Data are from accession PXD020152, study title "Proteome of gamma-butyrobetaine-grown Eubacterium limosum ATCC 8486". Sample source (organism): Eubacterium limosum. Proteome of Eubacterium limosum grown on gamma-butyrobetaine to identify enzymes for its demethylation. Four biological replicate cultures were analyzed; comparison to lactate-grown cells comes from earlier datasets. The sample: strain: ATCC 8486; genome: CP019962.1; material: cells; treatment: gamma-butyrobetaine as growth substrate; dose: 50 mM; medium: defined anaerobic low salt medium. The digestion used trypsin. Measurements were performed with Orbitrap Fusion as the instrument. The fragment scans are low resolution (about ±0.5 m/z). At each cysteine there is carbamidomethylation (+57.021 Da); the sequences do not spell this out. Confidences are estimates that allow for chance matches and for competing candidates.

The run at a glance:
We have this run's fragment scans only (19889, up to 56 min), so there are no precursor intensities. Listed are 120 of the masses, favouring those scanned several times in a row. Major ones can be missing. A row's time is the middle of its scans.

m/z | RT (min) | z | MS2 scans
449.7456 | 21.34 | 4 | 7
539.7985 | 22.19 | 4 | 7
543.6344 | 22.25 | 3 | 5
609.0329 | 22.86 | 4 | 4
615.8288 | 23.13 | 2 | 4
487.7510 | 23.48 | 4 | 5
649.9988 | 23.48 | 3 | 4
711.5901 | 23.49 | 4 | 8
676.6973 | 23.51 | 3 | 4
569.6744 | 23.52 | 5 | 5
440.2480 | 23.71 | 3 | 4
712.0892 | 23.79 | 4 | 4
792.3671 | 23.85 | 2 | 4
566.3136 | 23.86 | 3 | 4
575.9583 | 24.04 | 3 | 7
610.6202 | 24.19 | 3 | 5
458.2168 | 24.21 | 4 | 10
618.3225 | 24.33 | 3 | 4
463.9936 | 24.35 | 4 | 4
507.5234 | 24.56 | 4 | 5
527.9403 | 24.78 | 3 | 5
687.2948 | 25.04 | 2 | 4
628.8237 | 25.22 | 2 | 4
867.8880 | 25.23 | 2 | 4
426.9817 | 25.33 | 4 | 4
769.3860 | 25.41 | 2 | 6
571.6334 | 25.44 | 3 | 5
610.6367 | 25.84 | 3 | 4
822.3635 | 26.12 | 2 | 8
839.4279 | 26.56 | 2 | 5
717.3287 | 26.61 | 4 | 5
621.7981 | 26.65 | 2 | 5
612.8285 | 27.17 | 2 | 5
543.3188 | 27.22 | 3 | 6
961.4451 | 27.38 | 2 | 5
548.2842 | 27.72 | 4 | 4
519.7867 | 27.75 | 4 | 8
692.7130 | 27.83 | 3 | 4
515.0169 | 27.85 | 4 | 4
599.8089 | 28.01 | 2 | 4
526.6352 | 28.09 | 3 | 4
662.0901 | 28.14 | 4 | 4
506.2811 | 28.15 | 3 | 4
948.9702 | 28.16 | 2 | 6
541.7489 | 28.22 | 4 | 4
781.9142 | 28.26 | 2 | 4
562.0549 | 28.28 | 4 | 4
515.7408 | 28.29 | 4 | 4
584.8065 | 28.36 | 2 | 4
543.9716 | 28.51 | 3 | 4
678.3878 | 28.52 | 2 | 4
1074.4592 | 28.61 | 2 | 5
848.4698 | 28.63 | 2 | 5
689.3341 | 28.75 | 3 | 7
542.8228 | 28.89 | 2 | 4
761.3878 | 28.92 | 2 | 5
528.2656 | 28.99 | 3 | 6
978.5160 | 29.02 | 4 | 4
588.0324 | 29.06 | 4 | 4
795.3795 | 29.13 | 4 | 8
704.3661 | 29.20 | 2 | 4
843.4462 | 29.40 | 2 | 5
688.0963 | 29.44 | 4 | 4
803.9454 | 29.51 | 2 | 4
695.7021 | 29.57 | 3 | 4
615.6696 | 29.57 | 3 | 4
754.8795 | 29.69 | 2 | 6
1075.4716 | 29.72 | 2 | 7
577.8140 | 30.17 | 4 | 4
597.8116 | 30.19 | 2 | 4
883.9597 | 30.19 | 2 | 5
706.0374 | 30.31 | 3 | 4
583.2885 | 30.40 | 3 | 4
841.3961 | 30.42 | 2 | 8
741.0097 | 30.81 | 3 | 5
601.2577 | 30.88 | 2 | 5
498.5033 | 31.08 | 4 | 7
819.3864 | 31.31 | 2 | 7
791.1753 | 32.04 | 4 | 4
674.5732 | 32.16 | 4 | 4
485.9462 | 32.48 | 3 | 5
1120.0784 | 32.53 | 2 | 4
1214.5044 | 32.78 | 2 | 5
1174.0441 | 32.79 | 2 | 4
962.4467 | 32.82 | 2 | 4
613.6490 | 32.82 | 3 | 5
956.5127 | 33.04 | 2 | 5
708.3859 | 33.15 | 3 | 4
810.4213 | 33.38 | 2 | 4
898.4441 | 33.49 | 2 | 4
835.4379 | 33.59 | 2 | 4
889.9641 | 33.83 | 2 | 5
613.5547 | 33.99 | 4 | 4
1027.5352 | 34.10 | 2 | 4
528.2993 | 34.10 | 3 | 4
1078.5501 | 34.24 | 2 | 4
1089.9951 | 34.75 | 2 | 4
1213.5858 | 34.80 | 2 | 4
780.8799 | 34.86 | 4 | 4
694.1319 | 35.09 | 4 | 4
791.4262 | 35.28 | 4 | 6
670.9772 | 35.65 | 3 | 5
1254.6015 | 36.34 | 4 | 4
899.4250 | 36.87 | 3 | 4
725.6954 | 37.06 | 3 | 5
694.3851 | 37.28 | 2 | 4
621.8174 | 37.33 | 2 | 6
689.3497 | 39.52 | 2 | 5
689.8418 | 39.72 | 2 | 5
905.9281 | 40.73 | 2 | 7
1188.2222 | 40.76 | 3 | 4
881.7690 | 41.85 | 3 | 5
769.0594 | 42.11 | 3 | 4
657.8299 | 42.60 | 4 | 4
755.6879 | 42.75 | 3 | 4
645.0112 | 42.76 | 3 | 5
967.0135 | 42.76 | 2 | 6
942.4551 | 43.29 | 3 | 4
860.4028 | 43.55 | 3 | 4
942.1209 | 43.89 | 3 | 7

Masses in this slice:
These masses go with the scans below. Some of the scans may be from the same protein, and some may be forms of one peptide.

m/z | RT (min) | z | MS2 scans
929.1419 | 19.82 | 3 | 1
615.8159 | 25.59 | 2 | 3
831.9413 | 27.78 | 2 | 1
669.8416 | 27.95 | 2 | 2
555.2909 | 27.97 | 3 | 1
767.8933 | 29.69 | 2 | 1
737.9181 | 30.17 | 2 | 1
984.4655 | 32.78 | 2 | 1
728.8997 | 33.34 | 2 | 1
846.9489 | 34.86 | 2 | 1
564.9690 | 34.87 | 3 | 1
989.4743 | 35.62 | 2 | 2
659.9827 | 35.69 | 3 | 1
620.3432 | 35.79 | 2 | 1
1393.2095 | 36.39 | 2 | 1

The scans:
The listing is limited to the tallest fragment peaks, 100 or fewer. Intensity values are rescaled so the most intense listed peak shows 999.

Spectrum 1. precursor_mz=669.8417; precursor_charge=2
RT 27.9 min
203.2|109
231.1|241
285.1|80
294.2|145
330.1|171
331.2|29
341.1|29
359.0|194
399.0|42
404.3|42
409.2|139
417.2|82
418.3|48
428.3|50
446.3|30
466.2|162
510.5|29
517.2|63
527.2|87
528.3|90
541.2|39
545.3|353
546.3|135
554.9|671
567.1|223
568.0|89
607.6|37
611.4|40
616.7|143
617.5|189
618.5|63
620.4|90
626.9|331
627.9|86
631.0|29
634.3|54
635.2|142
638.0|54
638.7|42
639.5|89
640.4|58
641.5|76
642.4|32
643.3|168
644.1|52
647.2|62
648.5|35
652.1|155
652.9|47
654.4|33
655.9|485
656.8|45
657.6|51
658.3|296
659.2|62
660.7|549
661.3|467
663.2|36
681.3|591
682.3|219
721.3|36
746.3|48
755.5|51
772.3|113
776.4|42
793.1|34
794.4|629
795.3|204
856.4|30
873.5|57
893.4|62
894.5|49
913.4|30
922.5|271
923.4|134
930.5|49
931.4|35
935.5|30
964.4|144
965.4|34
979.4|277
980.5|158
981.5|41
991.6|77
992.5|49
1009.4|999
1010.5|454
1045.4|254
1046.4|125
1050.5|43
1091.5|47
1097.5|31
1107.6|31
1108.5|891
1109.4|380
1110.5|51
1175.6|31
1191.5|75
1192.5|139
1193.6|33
Rank 1: VMVSQINTGDFK, firm
Ion assignments:
1009.4 → y9
1108.5 → y10
554.9 → y10(2+)
794.4 → y7
681.3 → y6
660.7 → precursor-18(2+)
1010.5 → y9 13C
1109.4 → y10 13C
545.3 → b5
658.3 → b6
922.5 → y8
1045.4 → b10
231.1 → b2
567.1 → y5
682.3 → y6 13C
795.3 → y7 13C
330.1 → b3
466.2 → y4
294.2 → y2
409.2 → y3
1192.5 → b11
546.3 → b5 13C
923.4 → y8 13C
1046.4 → b10 13C
772.3 → b7
203.2 → a2
620.4 → y11(2+)
568.0 → y5 13C
527.2 → b5-18
417.2 → b4
517.2 → a5
659.2 → b6 13C
873.5 → b8
930.5 → b9
1091.5 → y10-17
776.4 → y7-18
931.4 → b9 13C
1193.6 → b11 13C
1175.6 → b11-17
913.4 → b9-17
856.4 → b8-17
341.1 → y6(2+)

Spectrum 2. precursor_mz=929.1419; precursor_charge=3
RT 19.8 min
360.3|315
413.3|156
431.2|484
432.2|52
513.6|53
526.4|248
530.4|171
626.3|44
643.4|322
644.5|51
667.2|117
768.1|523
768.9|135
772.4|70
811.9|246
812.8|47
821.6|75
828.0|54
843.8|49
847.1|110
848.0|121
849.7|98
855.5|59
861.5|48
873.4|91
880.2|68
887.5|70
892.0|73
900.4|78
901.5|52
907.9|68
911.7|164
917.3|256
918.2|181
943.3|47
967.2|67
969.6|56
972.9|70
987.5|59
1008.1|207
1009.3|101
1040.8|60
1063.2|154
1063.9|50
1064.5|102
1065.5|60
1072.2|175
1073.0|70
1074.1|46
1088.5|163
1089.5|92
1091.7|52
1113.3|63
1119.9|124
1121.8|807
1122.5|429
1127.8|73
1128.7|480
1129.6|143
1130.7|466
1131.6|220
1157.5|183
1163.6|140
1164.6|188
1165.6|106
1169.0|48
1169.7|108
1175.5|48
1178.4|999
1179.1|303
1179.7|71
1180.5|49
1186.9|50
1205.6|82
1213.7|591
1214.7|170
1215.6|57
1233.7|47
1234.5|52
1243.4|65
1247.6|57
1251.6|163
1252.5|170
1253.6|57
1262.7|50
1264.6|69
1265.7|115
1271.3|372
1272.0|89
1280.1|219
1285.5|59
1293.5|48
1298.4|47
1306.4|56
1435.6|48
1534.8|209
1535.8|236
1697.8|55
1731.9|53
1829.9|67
Rank 1: IIGEIPYDYVTGNVYTNTELVAGQR, firm
Ion assignments:
1178.4 → b21(2+)
1121.8 → y20-18(2+)
1213.7 → b22(2+)
768.1 → b14(2+)
431.2 → y4
1128.7 → b20(2+)
1130.7 → y20(2+)
1271.3 → y23-18(2+)
643.4 → y6
360.3 → y3
526.4 → b5
811.9 → y15(2+)
1535.8 → b14 13C
1280.1 → y23(2+)
1534.8 → b14
1072.2 → b19(2+)
530.4 → y5
1251.6 → y11
1088.5 → y10
413.3 → b4
1063.2 → b19-18(2+)
1163.6 → b10
1064.5 → b9
849.7 → b15(2+)
1089.5 → y10 13C
873.4 → y8
772.4 → y7
1264.6 → b11
1065.5 → b9 13C
855.5 → y8-18
987.5 → y9
969.6 → y9-18
1306.4 → b24(2+)
1697.8 → b15
432.2 → y4 13C
644.5 → y6 13C
861.5 → y16(2+)
1435.6 → b13

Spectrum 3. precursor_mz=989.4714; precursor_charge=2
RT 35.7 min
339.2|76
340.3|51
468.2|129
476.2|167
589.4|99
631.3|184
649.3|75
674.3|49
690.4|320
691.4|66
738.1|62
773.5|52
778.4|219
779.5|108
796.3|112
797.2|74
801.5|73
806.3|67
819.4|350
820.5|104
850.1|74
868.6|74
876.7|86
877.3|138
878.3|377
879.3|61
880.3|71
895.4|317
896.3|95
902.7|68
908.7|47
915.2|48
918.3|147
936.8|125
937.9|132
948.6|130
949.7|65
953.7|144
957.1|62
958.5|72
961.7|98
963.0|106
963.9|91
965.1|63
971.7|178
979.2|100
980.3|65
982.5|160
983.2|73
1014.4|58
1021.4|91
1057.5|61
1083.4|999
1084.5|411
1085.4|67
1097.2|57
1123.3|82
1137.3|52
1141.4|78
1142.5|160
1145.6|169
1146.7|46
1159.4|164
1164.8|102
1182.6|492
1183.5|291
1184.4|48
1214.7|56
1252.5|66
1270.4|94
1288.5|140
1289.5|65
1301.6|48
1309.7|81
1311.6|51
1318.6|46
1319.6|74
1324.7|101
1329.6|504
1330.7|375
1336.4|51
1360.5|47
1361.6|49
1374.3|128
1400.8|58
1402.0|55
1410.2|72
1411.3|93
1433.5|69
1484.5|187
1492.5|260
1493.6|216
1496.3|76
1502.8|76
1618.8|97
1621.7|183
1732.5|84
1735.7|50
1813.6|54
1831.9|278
Rank 1: ENLEYFVTYETIDDVK, firm
Ion assignments:
1083.4 → y9
1329.6 → y11
1182.6 → y10
1084.5 → y9 13C
878.3 → b7-17
1330.7 → y11 13C
819.4 → y7
690.4 → y6
895.4 → b7
1183.5 → y10 13C
1831.9 → b15 or y15-17
778.4 → b6-18
631.3 → b5-18
1621.7 → y13
476.2 → y4
1159.4 → b9
1142.5 → b9-17
982.5 → y8
1288.5 → b10
877.3 → b7-18
468.2 → b4-18
796.3 → b6
779.5 → b6-18 13C
820.5 → y7 13C
589.4 → y5
896.3 → b7 13C
1270.4 → b10-18
339.2 → b3-18
649.3 → b5
797.2 → b6 13C
691.4 → y6 13C
1289.5 → b10 13C
879.3 → b7-17 13C
1311.6 → y11-18
1361.6 → a11

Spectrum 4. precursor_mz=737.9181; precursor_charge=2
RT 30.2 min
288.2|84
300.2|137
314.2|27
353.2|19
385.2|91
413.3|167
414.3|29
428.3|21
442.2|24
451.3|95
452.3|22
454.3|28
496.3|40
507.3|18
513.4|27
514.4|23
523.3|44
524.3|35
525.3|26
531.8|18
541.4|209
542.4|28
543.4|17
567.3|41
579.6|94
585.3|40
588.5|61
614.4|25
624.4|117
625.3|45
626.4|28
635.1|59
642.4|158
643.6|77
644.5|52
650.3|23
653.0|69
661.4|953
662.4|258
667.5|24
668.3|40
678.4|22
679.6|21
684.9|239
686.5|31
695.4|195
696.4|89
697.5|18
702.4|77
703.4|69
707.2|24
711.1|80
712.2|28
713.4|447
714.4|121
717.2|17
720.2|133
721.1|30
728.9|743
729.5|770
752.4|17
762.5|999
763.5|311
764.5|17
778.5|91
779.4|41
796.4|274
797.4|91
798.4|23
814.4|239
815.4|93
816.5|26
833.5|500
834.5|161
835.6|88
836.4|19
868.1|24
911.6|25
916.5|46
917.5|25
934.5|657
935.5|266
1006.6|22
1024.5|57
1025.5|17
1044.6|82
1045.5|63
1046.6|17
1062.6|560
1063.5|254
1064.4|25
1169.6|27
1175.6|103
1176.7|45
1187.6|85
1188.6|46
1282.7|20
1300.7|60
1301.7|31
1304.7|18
Rank 1: VAEIQTATPLYLR, firm
Ion assignments:
762.5 → y6
661.4 → y5
728.9 → precursor-18(2+)
934.5 → y8
1062.6 → y9
833.5 → y7
713.4 → b7
763.5 → y6 13C
796.4 → b8-18
935.5 → y8 13C
662.4 → y5 13C
1063.5 → y9 13C
814.4 → b8
541.4 → b5
695.4 → b7-18
413.3 → b4
834.5 → y7 13C
642.4 → b6
300.2 → b3
714.4 → b7 13C
624.4 → b6-18
1175.6 → y10
451.3 → y3
385.2 → a4
1187.6 → b11
288.2 → y2
1044.6 → y9-18
653.0 → y11(2+)
588.5 → y10(2+)
1300.7 → b12
1024.5 → b10
1188.6 → b11 13C
916.5 → y8-18
1176.7 → y10 13C
523.3 → b5-18
1301.7 → b12 13C
414.3 → b4 13C
542.4 → b5 13C
1169.6 → b11-18
513.4 → a5
614.4 → a6
911.6 → b9
1006.6 → b10-18
452.3 → y3 13C
1282.7 → b12-18
1025.5 → b10 13C

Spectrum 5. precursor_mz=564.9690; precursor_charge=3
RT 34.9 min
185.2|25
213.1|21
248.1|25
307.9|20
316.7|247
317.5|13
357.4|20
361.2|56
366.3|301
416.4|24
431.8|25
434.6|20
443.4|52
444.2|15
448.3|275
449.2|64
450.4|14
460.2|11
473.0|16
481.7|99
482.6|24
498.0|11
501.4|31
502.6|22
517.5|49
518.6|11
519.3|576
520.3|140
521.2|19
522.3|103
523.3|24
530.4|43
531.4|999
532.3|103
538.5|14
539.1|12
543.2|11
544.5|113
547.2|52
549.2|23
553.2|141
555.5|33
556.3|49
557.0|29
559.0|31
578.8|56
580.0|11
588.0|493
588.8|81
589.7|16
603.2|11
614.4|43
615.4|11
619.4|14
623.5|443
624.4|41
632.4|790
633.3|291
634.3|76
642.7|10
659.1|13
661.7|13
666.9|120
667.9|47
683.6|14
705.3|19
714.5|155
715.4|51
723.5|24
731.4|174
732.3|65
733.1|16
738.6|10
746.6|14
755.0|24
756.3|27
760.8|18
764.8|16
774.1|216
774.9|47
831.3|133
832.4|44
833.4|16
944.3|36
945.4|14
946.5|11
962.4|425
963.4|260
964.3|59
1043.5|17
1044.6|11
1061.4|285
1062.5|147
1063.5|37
Rank 1: FPVVSEDGMVLASITK, firm
Ion assignments:
531.4 → b10(2+)
632.4 → y6
519.3 → y5
588.0 → b11(2+)
623.5 → b12(2+)
962.4 → b9
366.3 → y7(2+)
633.3 → y6 13C
1061.4 → b10
448.3 → y4
963.4 → b9 13C
316.7 → y6(2+)
774.1 → b15(2+)
731.4 → y7
1062.5 → b10 13C
520.3 → y5 13C
831.3 → b8
666.9 → b13(2+)
522.3 → b10-18(2+)
481.7 → b9(2+)
732.3 → y7 13C
449.2 → y4 13C
578.8 → b11-18(2+)
361.2 → y3
832.4 → b8 13C
530.4 → b5
944.3 → b9-18
756.3 → b7-18
431.8 → y8(2+)
248.1 → y2
945.4 → b9-18 13C

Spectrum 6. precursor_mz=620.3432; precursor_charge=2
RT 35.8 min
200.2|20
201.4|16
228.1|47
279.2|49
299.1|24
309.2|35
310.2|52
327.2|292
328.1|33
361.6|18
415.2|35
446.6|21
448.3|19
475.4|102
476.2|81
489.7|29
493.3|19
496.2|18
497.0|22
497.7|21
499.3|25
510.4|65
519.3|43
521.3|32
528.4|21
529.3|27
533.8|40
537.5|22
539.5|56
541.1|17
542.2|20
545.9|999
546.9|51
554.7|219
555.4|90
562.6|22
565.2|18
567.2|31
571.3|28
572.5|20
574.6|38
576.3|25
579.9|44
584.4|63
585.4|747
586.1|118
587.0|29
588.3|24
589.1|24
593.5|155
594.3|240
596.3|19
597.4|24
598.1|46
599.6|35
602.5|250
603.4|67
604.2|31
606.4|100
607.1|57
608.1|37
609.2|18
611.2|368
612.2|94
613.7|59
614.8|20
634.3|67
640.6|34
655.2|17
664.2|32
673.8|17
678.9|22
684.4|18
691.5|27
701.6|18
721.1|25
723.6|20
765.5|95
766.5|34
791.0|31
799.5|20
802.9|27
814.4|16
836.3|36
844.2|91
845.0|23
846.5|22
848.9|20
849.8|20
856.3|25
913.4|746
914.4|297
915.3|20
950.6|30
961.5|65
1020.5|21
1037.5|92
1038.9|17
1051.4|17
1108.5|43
Rank 1: QVVPPLMNASAL, firm
Ion assignments:
913.4 → y9
611.2 → precursor-18(2+)
914.4 → y9 13C
327.2 → b3
475.4 → y5
606.4 → y6
765.5 → b7
1037.5 → b10
634.3 → b6
310.2 → b3-17
228.1 → b2
1108.5 → b11
309.2 → b3-18
766.5 → b7 13C
521.3 → b5
950.6 → b9
588.3 → y6-18
299.1 → a3
1020.5 → b10-17
799.5 → y8-17

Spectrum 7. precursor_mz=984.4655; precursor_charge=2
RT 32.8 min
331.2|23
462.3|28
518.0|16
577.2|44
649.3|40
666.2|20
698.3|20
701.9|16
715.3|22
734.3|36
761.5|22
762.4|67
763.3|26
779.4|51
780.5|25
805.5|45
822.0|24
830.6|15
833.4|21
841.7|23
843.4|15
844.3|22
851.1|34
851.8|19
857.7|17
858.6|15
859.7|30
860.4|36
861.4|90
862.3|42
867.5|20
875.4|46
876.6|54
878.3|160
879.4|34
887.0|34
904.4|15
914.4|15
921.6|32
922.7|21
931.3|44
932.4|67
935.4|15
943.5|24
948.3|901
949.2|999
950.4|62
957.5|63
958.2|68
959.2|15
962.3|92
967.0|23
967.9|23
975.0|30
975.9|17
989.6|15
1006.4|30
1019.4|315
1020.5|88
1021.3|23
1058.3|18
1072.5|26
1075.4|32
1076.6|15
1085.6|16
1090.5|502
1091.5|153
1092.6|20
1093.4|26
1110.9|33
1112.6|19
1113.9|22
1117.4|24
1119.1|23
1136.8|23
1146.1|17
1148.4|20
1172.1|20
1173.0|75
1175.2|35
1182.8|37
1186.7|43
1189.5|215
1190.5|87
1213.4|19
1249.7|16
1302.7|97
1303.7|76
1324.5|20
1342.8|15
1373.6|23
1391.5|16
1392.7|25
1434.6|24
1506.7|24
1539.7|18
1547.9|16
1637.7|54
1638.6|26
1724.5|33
Rank 1: AYGENMLVAGSNLADMSPK, firm
Ion assignments:
949.2 → b9 or y18(2+)
1090.5 → y11
1019.4 → y10
1189.5 → y12
878.3 → b8
1091.5 → y11 13C
1302.7 → y13
962.3 → y9
861.4 → b8-17
1020.5 → y10 13C
1303.7 → y13 13C
762.4 → b7-17
932.4 → b9-17
1637.7 → b16
779.4 → b7
875.4 → y8
931.3 → b9-18
577.2 → y5
862.3 → b8-17 13C
649.3 → b6-17
860.4 → b8-18
879.4 → b8 13C
1724.5 → b17
1075.4 → b11-18
1006.4 → b10
462.3 → y4
1638.6 → b16 13C
763.3 → b7-17 13C
1072.5 → y11-18
1093.4 → b11
780.5 → b7 13C
1506.7 → b15
331.2 → y3
1373.6 → b14-18
761.5 → y7
1076.6 → b11-18 13C

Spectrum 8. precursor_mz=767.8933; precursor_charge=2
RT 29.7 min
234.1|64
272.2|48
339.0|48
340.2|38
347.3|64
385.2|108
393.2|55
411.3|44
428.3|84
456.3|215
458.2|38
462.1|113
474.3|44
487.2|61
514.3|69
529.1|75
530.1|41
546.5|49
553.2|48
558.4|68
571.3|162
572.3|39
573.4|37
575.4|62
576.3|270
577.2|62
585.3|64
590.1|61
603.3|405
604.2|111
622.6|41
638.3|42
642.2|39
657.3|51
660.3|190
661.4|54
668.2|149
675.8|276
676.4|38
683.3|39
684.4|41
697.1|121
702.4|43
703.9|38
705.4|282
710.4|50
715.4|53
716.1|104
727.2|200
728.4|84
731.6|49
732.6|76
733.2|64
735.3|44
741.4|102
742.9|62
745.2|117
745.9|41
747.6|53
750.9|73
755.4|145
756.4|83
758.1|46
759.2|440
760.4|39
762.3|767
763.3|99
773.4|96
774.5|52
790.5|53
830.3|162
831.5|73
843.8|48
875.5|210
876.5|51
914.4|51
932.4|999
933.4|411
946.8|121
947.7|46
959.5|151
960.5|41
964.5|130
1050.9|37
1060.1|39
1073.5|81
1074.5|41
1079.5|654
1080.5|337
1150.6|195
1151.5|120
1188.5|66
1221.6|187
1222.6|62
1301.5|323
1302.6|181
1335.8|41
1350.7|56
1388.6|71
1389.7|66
Rank 1: LAEAAFGIGENDISK, firm
Ion assignments:
932.4 → y9
762.3 → y7
1079.5 → y10
759.2 → precursor-18(2+)
933.4 → y9 13C
603.3 → b6
1080.5 → y10 13C
1301.5 → b13
705.4 → y6
675.8 → y13(2+)
576.3 → y5
456.3 → b5
875.5 → y8
1150.6 → y11
660.3 → b7
1221.6 → y12
1302.6 → b13 13C
830.3 → b9
959.5 → b10
755.4 → b8-18
1151.5 → y11 13C
745.2 → y7-17
604.2 → b6 13C
385.2 → b4
763.3 → y7 13C
773.4 → b8
428.3 → a5
756.4 → b8-18 13C
1073.5 → b11
831.5 → b9 13C
1388.6 → b14
558.4 → y5-18
1188.5 → b12
1389.7 → b14 13C
347.3 → y3
234.1 → y2
585.3 → b6-18
1222.6 → y12 13C
575.4 → a6
577.2 → y5 13C
1350.7 → y13
661.4 → b7 13C
774.5 → b8 13C
914.4 → y9-18
876.5 → y8 13C
960.5 → b10 13C
1074.5 → b11 13C
642.2 → b7-18

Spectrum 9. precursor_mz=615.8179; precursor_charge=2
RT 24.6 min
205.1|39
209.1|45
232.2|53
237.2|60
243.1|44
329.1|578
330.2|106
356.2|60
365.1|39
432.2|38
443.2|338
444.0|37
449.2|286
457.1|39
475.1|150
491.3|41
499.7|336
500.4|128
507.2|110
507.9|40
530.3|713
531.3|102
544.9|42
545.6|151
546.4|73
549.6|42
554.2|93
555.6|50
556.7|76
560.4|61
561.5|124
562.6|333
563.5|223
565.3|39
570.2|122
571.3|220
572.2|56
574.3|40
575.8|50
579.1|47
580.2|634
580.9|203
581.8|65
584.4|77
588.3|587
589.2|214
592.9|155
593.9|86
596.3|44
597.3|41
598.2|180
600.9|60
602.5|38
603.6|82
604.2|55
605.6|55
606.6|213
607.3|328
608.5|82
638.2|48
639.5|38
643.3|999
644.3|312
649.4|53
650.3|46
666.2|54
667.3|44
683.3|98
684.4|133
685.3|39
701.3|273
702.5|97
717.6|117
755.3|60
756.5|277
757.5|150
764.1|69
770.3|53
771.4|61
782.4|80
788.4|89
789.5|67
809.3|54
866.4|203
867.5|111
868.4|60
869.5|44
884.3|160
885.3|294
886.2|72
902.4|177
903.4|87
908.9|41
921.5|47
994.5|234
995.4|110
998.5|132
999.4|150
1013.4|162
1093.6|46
Rank 1: TMNQIISNPGR, firm
Ion assignments:
643.3 → y6
530.3 → y5
588.3 → b5
329.1 → y3
443.2 → y4
499.7 → y9(2+)
644.3 → y6 13C
885.3 → b8-17
756.5 → y7
701.3 → b6
571.3 → b5-17
589.2 → b5 13C
902.4 → b8
884.3 → y8 or b8-18
475.1 → b4
757.5 → y7 13C
999.4 → b9
998.5 → y9
570.2 → b5-18
531.3 → y5 13C
683.3 → b6-18
702.5 → b6 13C
788.4 → b7
903.4 → b8 13C
886.2 → b8-17 13C
771.4 → b7-17
572.2 → b5-17 13C
770.3 → b7-18
232.2 → y2
457.1 → b4-18
205.1 → a2
444.0 → y4 13C

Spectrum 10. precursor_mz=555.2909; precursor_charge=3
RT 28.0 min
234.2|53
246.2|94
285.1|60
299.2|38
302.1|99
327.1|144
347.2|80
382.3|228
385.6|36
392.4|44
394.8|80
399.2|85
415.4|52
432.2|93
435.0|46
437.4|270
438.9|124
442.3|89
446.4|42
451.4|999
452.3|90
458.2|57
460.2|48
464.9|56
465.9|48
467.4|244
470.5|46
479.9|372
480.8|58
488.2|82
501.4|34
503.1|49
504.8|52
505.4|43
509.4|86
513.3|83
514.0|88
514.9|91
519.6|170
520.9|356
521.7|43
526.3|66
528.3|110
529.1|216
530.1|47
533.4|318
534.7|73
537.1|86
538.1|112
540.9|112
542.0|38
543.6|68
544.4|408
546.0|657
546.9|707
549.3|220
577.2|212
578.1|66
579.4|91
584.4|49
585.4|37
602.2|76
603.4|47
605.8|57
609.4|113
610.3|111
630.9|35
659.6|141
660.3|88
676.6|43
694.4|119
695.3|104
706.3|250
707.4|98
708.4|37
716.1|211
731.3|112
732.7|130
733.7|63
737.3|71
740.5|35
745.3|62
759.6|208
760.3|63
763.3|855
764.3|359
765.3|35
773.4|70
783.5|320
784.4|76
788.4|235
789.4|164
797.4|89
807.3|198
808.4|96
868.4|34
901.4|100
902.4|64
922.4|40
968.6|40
Rank 1: KLAEAAFGIGEN(+0.98)DISK, firm
Ion assignments:
451.4 → b9(2+)
763.3 → y7
544.4 → b11(2+)
479.9 → b10(2+)
764.3 → y7 13C
706.3 → y6
467.4 → y9(2+)
788.4 → b8
382.3 → y7(2+)
577.2 → y5
716.1 → b14(2+)
759.6 → b15(2+) or y15-18(2+)
659.6 → b13(2+)
438.9 → y8(2+)
731.3 → b7
540.9 → y10(2+)
901.4 → b9
707.4 → y6 13C
442.3 → b4
513.3 → b5
394.8 → b8(2+)
347.2 → y3
578.1 → y5 13C
902.4 → b9 13C
745.3 → y7-18
234.2 → y2
584.4 → b6

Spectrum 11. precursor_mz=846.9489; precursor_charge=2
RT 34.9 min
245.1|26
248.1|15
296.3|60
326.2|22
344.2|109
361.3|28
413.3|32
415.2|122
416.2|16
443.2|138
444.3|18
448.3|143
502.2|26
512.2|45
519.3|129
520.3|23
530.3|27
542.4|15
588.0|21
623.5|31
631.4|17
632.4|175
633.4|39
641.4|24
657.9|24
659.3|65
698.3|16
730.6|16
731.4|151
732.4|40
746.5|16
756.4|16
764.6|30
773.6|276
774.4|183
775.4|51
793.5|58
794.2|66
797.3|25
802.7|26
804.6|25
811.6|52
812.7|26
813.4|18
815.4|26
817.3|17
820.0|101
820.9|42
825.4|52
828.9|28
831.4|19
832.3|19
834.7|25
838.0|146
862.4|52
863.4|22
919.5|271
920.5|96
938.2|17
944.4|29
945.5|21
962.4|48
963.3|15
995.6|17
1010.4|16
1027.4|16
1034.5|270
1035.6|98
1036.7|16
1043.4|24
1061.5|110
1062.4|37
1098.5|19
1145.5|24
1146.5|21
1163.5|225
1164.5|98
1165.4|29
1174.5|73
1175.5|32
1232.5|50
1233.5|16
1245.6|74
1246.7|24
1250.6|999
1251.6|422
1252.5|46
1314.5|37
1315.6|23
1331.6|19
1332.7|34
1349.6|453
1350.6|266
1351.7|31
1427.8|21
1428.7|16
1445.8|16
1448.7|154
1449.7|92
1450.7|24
Same neutral mass as scan 5, at another charge and at about the same time. The peaks in common include scan 5's b9, b10, y2, y3, y4, y5, y6 and y7.
Rank 1: FPVVSEDGMVLASITK, firm
Ion assignments:
1250.6 → y12
1349.6 → y13
1251.6 → y12 13C
773.6 → y15(2+)
919.5 → y9
1034.5 → y10
1350.6 → y13 13C
1163.5 → y11
774.4 → b7
632.4 → y6
1448.7 → y14
731.4 → y7
838.0 → precursor-18(2+)
448.3 → y4
443.2 → b4
519.3 → y5
415.2 → a4
1061.5 → b10
344.2 → b3
1164.5 → y11 13C
1035.6 → y10 13C
920.5 → y9 13C
1449.7 → y14 13C
1245.6 → b12
1174.5 → b11
659.3 → b6
862.4 → y8
775.4 → b7 13C
1232.5 → y12-18
962.4 → b9
512.2 → b5-18
732.4 → y7 13C
633.4 → y6 13C
1314.5 → b13-18
1062.4 → b10 13C
1175.5 → b11 13C
944.4 → b9-18
361.3 → y3
530.3 → b5
245.1 → b2
1043.4 → b10-18
1246.7 → b12 13C
1145.5 → y11-18
641.4 → b6-18
1315.6 → b13-18 13C
520.3 → y5 13C
326.2 → b3-18
863.4 → y8 13C
945.5 → b9-18 13C
1427.8 → b14-18
831.4 → b8
813.4 → b8-18
444.3 → b4 13C
1428.7 → b14-18 13C
963.3 → b9 13C
248.1 → y2

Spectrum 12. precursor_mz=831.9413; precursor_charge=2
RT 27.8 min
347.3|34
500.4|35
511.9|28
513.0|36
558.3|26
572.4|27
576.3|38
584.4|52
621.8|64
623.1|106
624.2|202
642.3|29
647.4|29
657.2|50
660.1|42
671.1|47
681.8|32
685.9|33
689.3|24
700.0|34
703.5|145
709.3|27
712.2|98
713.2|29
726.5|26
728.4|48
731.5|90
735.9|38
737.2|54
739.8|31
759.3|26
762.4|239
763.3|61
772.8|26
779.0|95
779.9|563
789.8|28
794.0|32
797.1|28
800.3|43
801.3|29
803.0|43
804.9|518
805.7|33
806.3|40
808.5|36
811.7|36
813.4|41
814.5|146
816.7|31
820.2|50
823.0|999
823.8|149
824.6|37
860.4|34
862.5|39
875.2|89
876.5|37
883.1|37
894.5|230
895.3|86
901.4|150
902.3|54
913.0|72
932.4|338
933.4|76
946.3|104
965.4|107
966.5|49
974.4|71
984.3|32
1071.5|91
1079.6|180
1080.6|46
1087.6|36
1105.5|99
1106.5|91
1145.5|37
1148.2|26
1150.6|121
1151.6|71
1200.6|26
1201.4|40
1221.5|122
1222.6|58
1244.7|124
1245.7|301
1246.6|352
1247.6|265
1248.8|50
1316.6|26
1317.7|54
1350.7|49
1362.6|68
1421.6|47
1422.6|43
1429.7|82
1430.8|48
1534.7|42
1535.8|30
Against scan 10, this peptide measures about 0.98 Da lighter. Recurring here: that scan's b6, b7, b9 and y3.
Rank 1: KLAEAAFGIGENDISK, firm
Ion assignments:
823.0 → precursor-18(2+)
932.4 → y9
762.4 → y7
1079.6 → y10
901.4 → b9
703.5 → a7
1221.5 → y12
1150.6 → y11
731.5 → b7
875.2 → y8
1429.7 → b14
933.4 → y9 13C
1151.6 → y11 13C
763.3 → y7 13C
1222.6 → y12 13C
902.3 → b9 13C
584.4 → b6
1350.7 → y13
1430.8 → b14 13C
1421.6 → y14
1080.6 → y10 13C
1422.6 → y14 13C
1534.7 → y15
576.3 → y5
1087.6 → b11
347.3 → y3
1535.8 → y15 13C
1316.6 → b13
558.3 → y5-18

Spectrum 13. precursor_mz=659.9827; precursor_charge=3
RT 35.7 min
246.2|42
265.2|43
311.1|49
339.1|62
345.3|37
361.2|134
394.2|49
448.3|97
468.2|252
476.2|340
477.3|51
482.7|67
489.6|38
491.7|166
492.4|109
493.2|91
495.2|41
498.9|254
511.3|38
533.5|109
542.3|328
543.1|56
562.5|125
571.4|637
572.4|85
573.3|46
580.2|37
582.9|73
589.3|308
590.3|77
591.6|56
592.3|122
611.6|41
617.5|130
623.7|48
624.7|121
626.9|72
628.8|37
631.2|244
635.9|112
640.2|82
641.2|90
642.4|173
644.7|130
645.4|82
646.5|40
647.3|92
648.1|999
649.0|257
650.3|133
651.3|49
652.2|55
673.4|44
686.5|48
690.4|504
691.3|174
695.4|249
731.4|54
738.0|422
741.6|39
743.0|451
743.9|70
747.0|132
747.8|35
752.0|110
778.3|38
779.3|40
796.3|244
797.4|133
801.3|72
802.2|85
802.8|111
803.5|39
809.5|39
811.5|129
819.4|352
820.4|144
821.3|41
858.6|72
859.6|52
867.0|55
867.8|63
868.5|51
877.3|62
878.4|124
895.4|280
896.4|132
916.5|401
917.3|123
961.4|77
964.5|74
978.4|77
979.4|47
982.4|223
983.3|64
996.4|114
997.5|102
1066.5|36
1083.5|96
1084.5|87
The same neutral mass as scan 3, at another charge and at about the same time. Recurring here: scan 3's b6, b7, y4, y5, y6, y7, y8 and y9.
Rank 1: ENLEYFVTYETIDDVK, firm
Ion assignments:
571.4 → b9-18(2+)
690.4 → y6
743.0 → b12-18(2+)
738.0 → y12-18(2+)
916.5 → b15(2+)
819.4 → y7
476.2 → y4
542.3 → y9(2+)
589.3 → y5
895.4 → b7
498.9 → b8(2+)
468.2 → b4-18
695.4 → b11(2+)
796.3 → b6
982.4 → y8
691.3 → y6 13C
491.7 → y8(2+)
820.4 → y7 13C
361.2 → y3
797.4 → b6 13C
747.0 → y12(2+)
896.4 → b7 13C
644.7 → b10(2+)
811.5 → y13(2+)
878.4 → b7-17
996.4 → b8
635.9 → b10-18(2+)
752.0 → b12(2+)
1083.5 → y9
978.4 → b8-18
590.3 → y5 13C
983.3 → y8 13C
339.1 → b3-18
867.0 → b14(2+)
477.3 → y4 13C
673.4 → y6-17
246.2 → y2
779.3 → b6-17
809.5 → b13(2+)
778.3 → b6-18
580.2 → b9(2+)

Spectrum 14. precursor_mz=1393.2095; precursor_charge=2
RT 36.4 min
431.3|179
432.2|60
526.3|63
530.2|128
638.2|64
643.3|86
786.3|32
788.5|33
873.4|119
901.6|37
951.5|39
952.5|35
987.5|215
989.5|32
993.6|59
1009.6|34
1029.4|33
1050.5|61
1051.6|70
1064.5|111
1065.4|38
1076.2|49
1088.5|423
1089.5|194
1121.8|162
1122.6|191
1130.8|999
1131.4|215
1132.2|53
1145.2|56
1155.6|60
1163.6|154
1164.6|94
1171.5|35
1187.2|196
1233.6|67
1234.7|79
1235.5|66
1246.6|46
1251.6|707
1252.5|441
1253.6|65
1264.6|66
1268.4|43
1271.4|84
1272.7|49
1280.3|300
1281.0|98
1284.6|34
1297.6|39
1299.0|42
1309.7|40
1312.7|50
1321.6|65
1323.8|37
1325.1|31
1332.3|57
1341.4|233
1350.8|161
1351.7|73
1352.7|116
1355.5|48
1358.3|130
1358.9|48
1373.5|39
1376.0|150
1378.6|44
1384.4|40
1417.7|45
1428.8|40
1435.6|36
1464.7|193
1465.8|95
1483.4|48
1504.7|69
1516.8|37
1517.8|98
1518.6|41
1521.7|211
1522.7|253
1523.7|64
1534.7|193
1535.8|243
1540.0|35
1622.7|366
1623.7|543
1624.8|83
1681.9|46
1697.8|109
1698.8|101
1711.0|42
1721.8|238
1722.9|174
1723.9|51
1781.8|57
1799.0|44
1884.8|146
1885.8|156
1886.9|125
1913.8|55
Same neutral mass as scan 2, in a different charge state, but 17 min later. Recurring here: scan 2's y5, y6, y8, y9, y10, y11, y20(2+) and y23(2+).
Rank 1: IIGEIPYDYVTGNVYTNTELVAGQR, firm
Ion assignments:
1130.8 → y20(2+)
1251.6 → y11
1252.5 → y11 13C
1088.5 → y10
1622.7 → y15
1280.3 → y23(2+)
1721.8 → y16
987.5 → y9
1521.7 → y14
1187.2 → y21(2+)
1089.5 → y10 13C
1464.7 → y13
1534.7 → b14
431.3 → y4
1722.9 → y16 13C
1350.8 → y12
1885.8 → y17 13C
1163.6 → b10
1884.8 → y17
530.2 → y5
873.4 → y8
1064.5 → b9
1697.8 → b15
1698.8 → b15 13C
1465.8 → y13 13C
1164.6 → b10 13C
643.3 → y6
1351.7 → y12 13C
1504.7 → y14-17
1233.6 → y11-18
1264.6 → b11
1321.6 → b12
526.3 → b5
432.2 → y4 13C
1781.8 → b16-17
1246.6 → b11-18
1417.7 → b13-18
1065.4 → b9 13C
1516.8 → b14-18
1435.6 → b13
786.3 → b7

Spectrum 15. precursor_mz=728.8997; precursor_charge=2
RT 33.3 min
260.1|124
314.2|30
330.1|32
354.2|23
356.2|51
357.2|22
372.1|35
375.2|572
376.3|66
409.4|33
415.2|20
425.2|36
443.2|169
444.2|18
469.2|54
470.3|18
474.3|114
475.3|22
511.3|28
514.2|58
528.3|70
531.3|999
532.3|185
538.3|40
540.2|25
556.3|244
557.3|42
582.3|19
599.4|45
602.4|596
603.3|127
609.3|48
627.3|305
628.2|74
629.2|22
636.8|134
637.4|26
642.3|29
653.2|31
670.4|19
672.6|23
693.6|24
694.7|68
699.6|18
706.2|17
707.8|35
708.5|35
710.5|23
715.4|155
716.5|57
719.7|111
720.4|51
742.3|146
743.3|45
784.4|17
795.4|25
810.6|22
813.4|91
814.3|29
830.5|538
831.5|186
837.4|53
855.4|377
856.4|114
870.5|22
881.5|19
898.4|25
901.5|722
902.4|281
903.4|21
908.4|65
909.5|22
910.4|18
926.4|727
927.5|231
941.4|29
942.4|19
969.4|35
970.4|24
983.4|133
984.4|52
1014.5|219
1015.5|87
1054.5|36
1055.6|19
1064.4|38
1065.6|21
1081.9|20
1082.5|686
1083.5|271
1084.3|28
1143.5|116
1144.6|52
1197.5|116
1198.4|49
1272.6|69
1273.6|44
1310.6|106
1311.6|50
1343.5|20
Rank 1: IAEELADIAGVDLK, firm
Ion assignments:
531.3 → y5
926.4 → b9
901.5 → y9
1082.5 → b11
602.4 → y6
375.2 → y3
830.5 → y8
855.4 → b8
627.3 → b6
902.4 → y9 13C
1083.5 → b11 13C
556.3 → b5
927.5 → b9 13C
1014.5 → y10
831.5 → y8 13C
532.3 → y5 13C
443.2 → b4
715.4 → y7
742.3 → b7
636.8 → y12(2+)
983.4 → b10
603.3 → y6 13C
260.1 → y2
1143.5 → y11
1197.5 → b12
856.4 → b8 13C
474.3 → y4
719.7 → precursor-18(2+)
1310.6 → b13
813.4 → y8-17
1015.5 → y10 13C
628.2 → b6 13C
528.3 → a5
1272.6 → y12
376.3 → y3 13C
908.4 → b9-18
514.2 → y5-17
716.5 → y7 13C
837.4 → b8-18
1144.6 → y11 13C
984.4 → b10 13C
1311.6 → b13 13C
1198.4 → b12 13C
609.3 → b6-18
599.4 → a6
743.3 → b7 13C
1273.6 → y12 13C
557.3 → b5 13C
538.3 → b5-18
1064.4 → b11-18
1054.5 → a11
425.2 → b4-18
314.2 → b3
814.3 → y8-17 13C
475.3 → y4 13C
909.5 → b9-18 13C
1065.6 → b11-18 13C
444.2 → b4 13C

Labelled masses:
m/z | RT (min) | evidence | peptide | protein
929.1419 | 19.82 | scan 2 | IIGEIPYDYVTGNVYTNTELVAGQR | inorganic diphosphatase (A0AAC9W335)
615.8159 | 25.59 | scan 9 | TMNQIISNPGR | inorganic diphosphatase (A0AAC9W335)
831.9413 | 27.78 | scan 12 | KLAEAAFGIGENDISK | inorganic diphosphatase (A0AAC9W335)
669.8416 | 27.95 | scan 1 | VMVSQINTGDFK | inorganic diphosphatase (A0AAC9W335)
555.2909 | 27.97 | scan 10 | KLAEAAFGIGEN(+0.98)DISK | inorganic diphosphatase (A0AAC9W335)
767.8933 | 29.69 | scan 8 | LAEAAFGIGENDISK | inorganic diphosphatase (A0AAC9W335)
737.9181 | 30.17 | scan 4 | VAEIQTATPLYLR | inorganic diphosphatase (A0AAC9W335)
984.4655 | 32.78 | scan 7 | AYGENMLVAGSNLADMSPK | inorganic diphosphatase (A0AAC9W335)
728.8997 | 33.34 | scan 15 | IAEELADIAGVDLK | inorganic diphosphatase (A0AAC9W335)
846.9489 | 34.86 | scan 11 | FPVVSEDGMVLASITK | inorganic diphosphatase (A0AAC9W335)
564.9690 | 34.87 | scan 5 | FPVVSEDGMVLASITK | inorganic diphosphatase (A0AAC9W335)
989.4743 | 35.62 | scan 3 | ENLEYFVTYETIDDVK | inorganic diphosphatase (A0AAC9W335)
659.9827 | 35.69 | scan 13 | ENLEYFVTYETIDDVK | inorganic diphosphatase (A0AAC9W335)
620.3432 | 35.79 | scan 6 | QVVPPLMNASAL | inorganic diphosphatase (A0AAC9W335)
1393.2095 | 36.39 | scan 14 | IIGEIPYDYVTGNVYTNTELVAGQR | inorganic diphosphatase (A0AAC9W335)

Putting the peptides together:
- Scans 1, 2, 3, 4, 5, 6, 7, 8, 9, 10, 11, 12, 13, 14 and 15: 11 peptides of inorganic diphosphatase (B2M23_08255, A0AAC9W335). These scans cover residues 90-100, 151-175, 250-265, 276-291, 331-343, 396-428, 445-456, 503-518 and 529-540 of its 540 residues.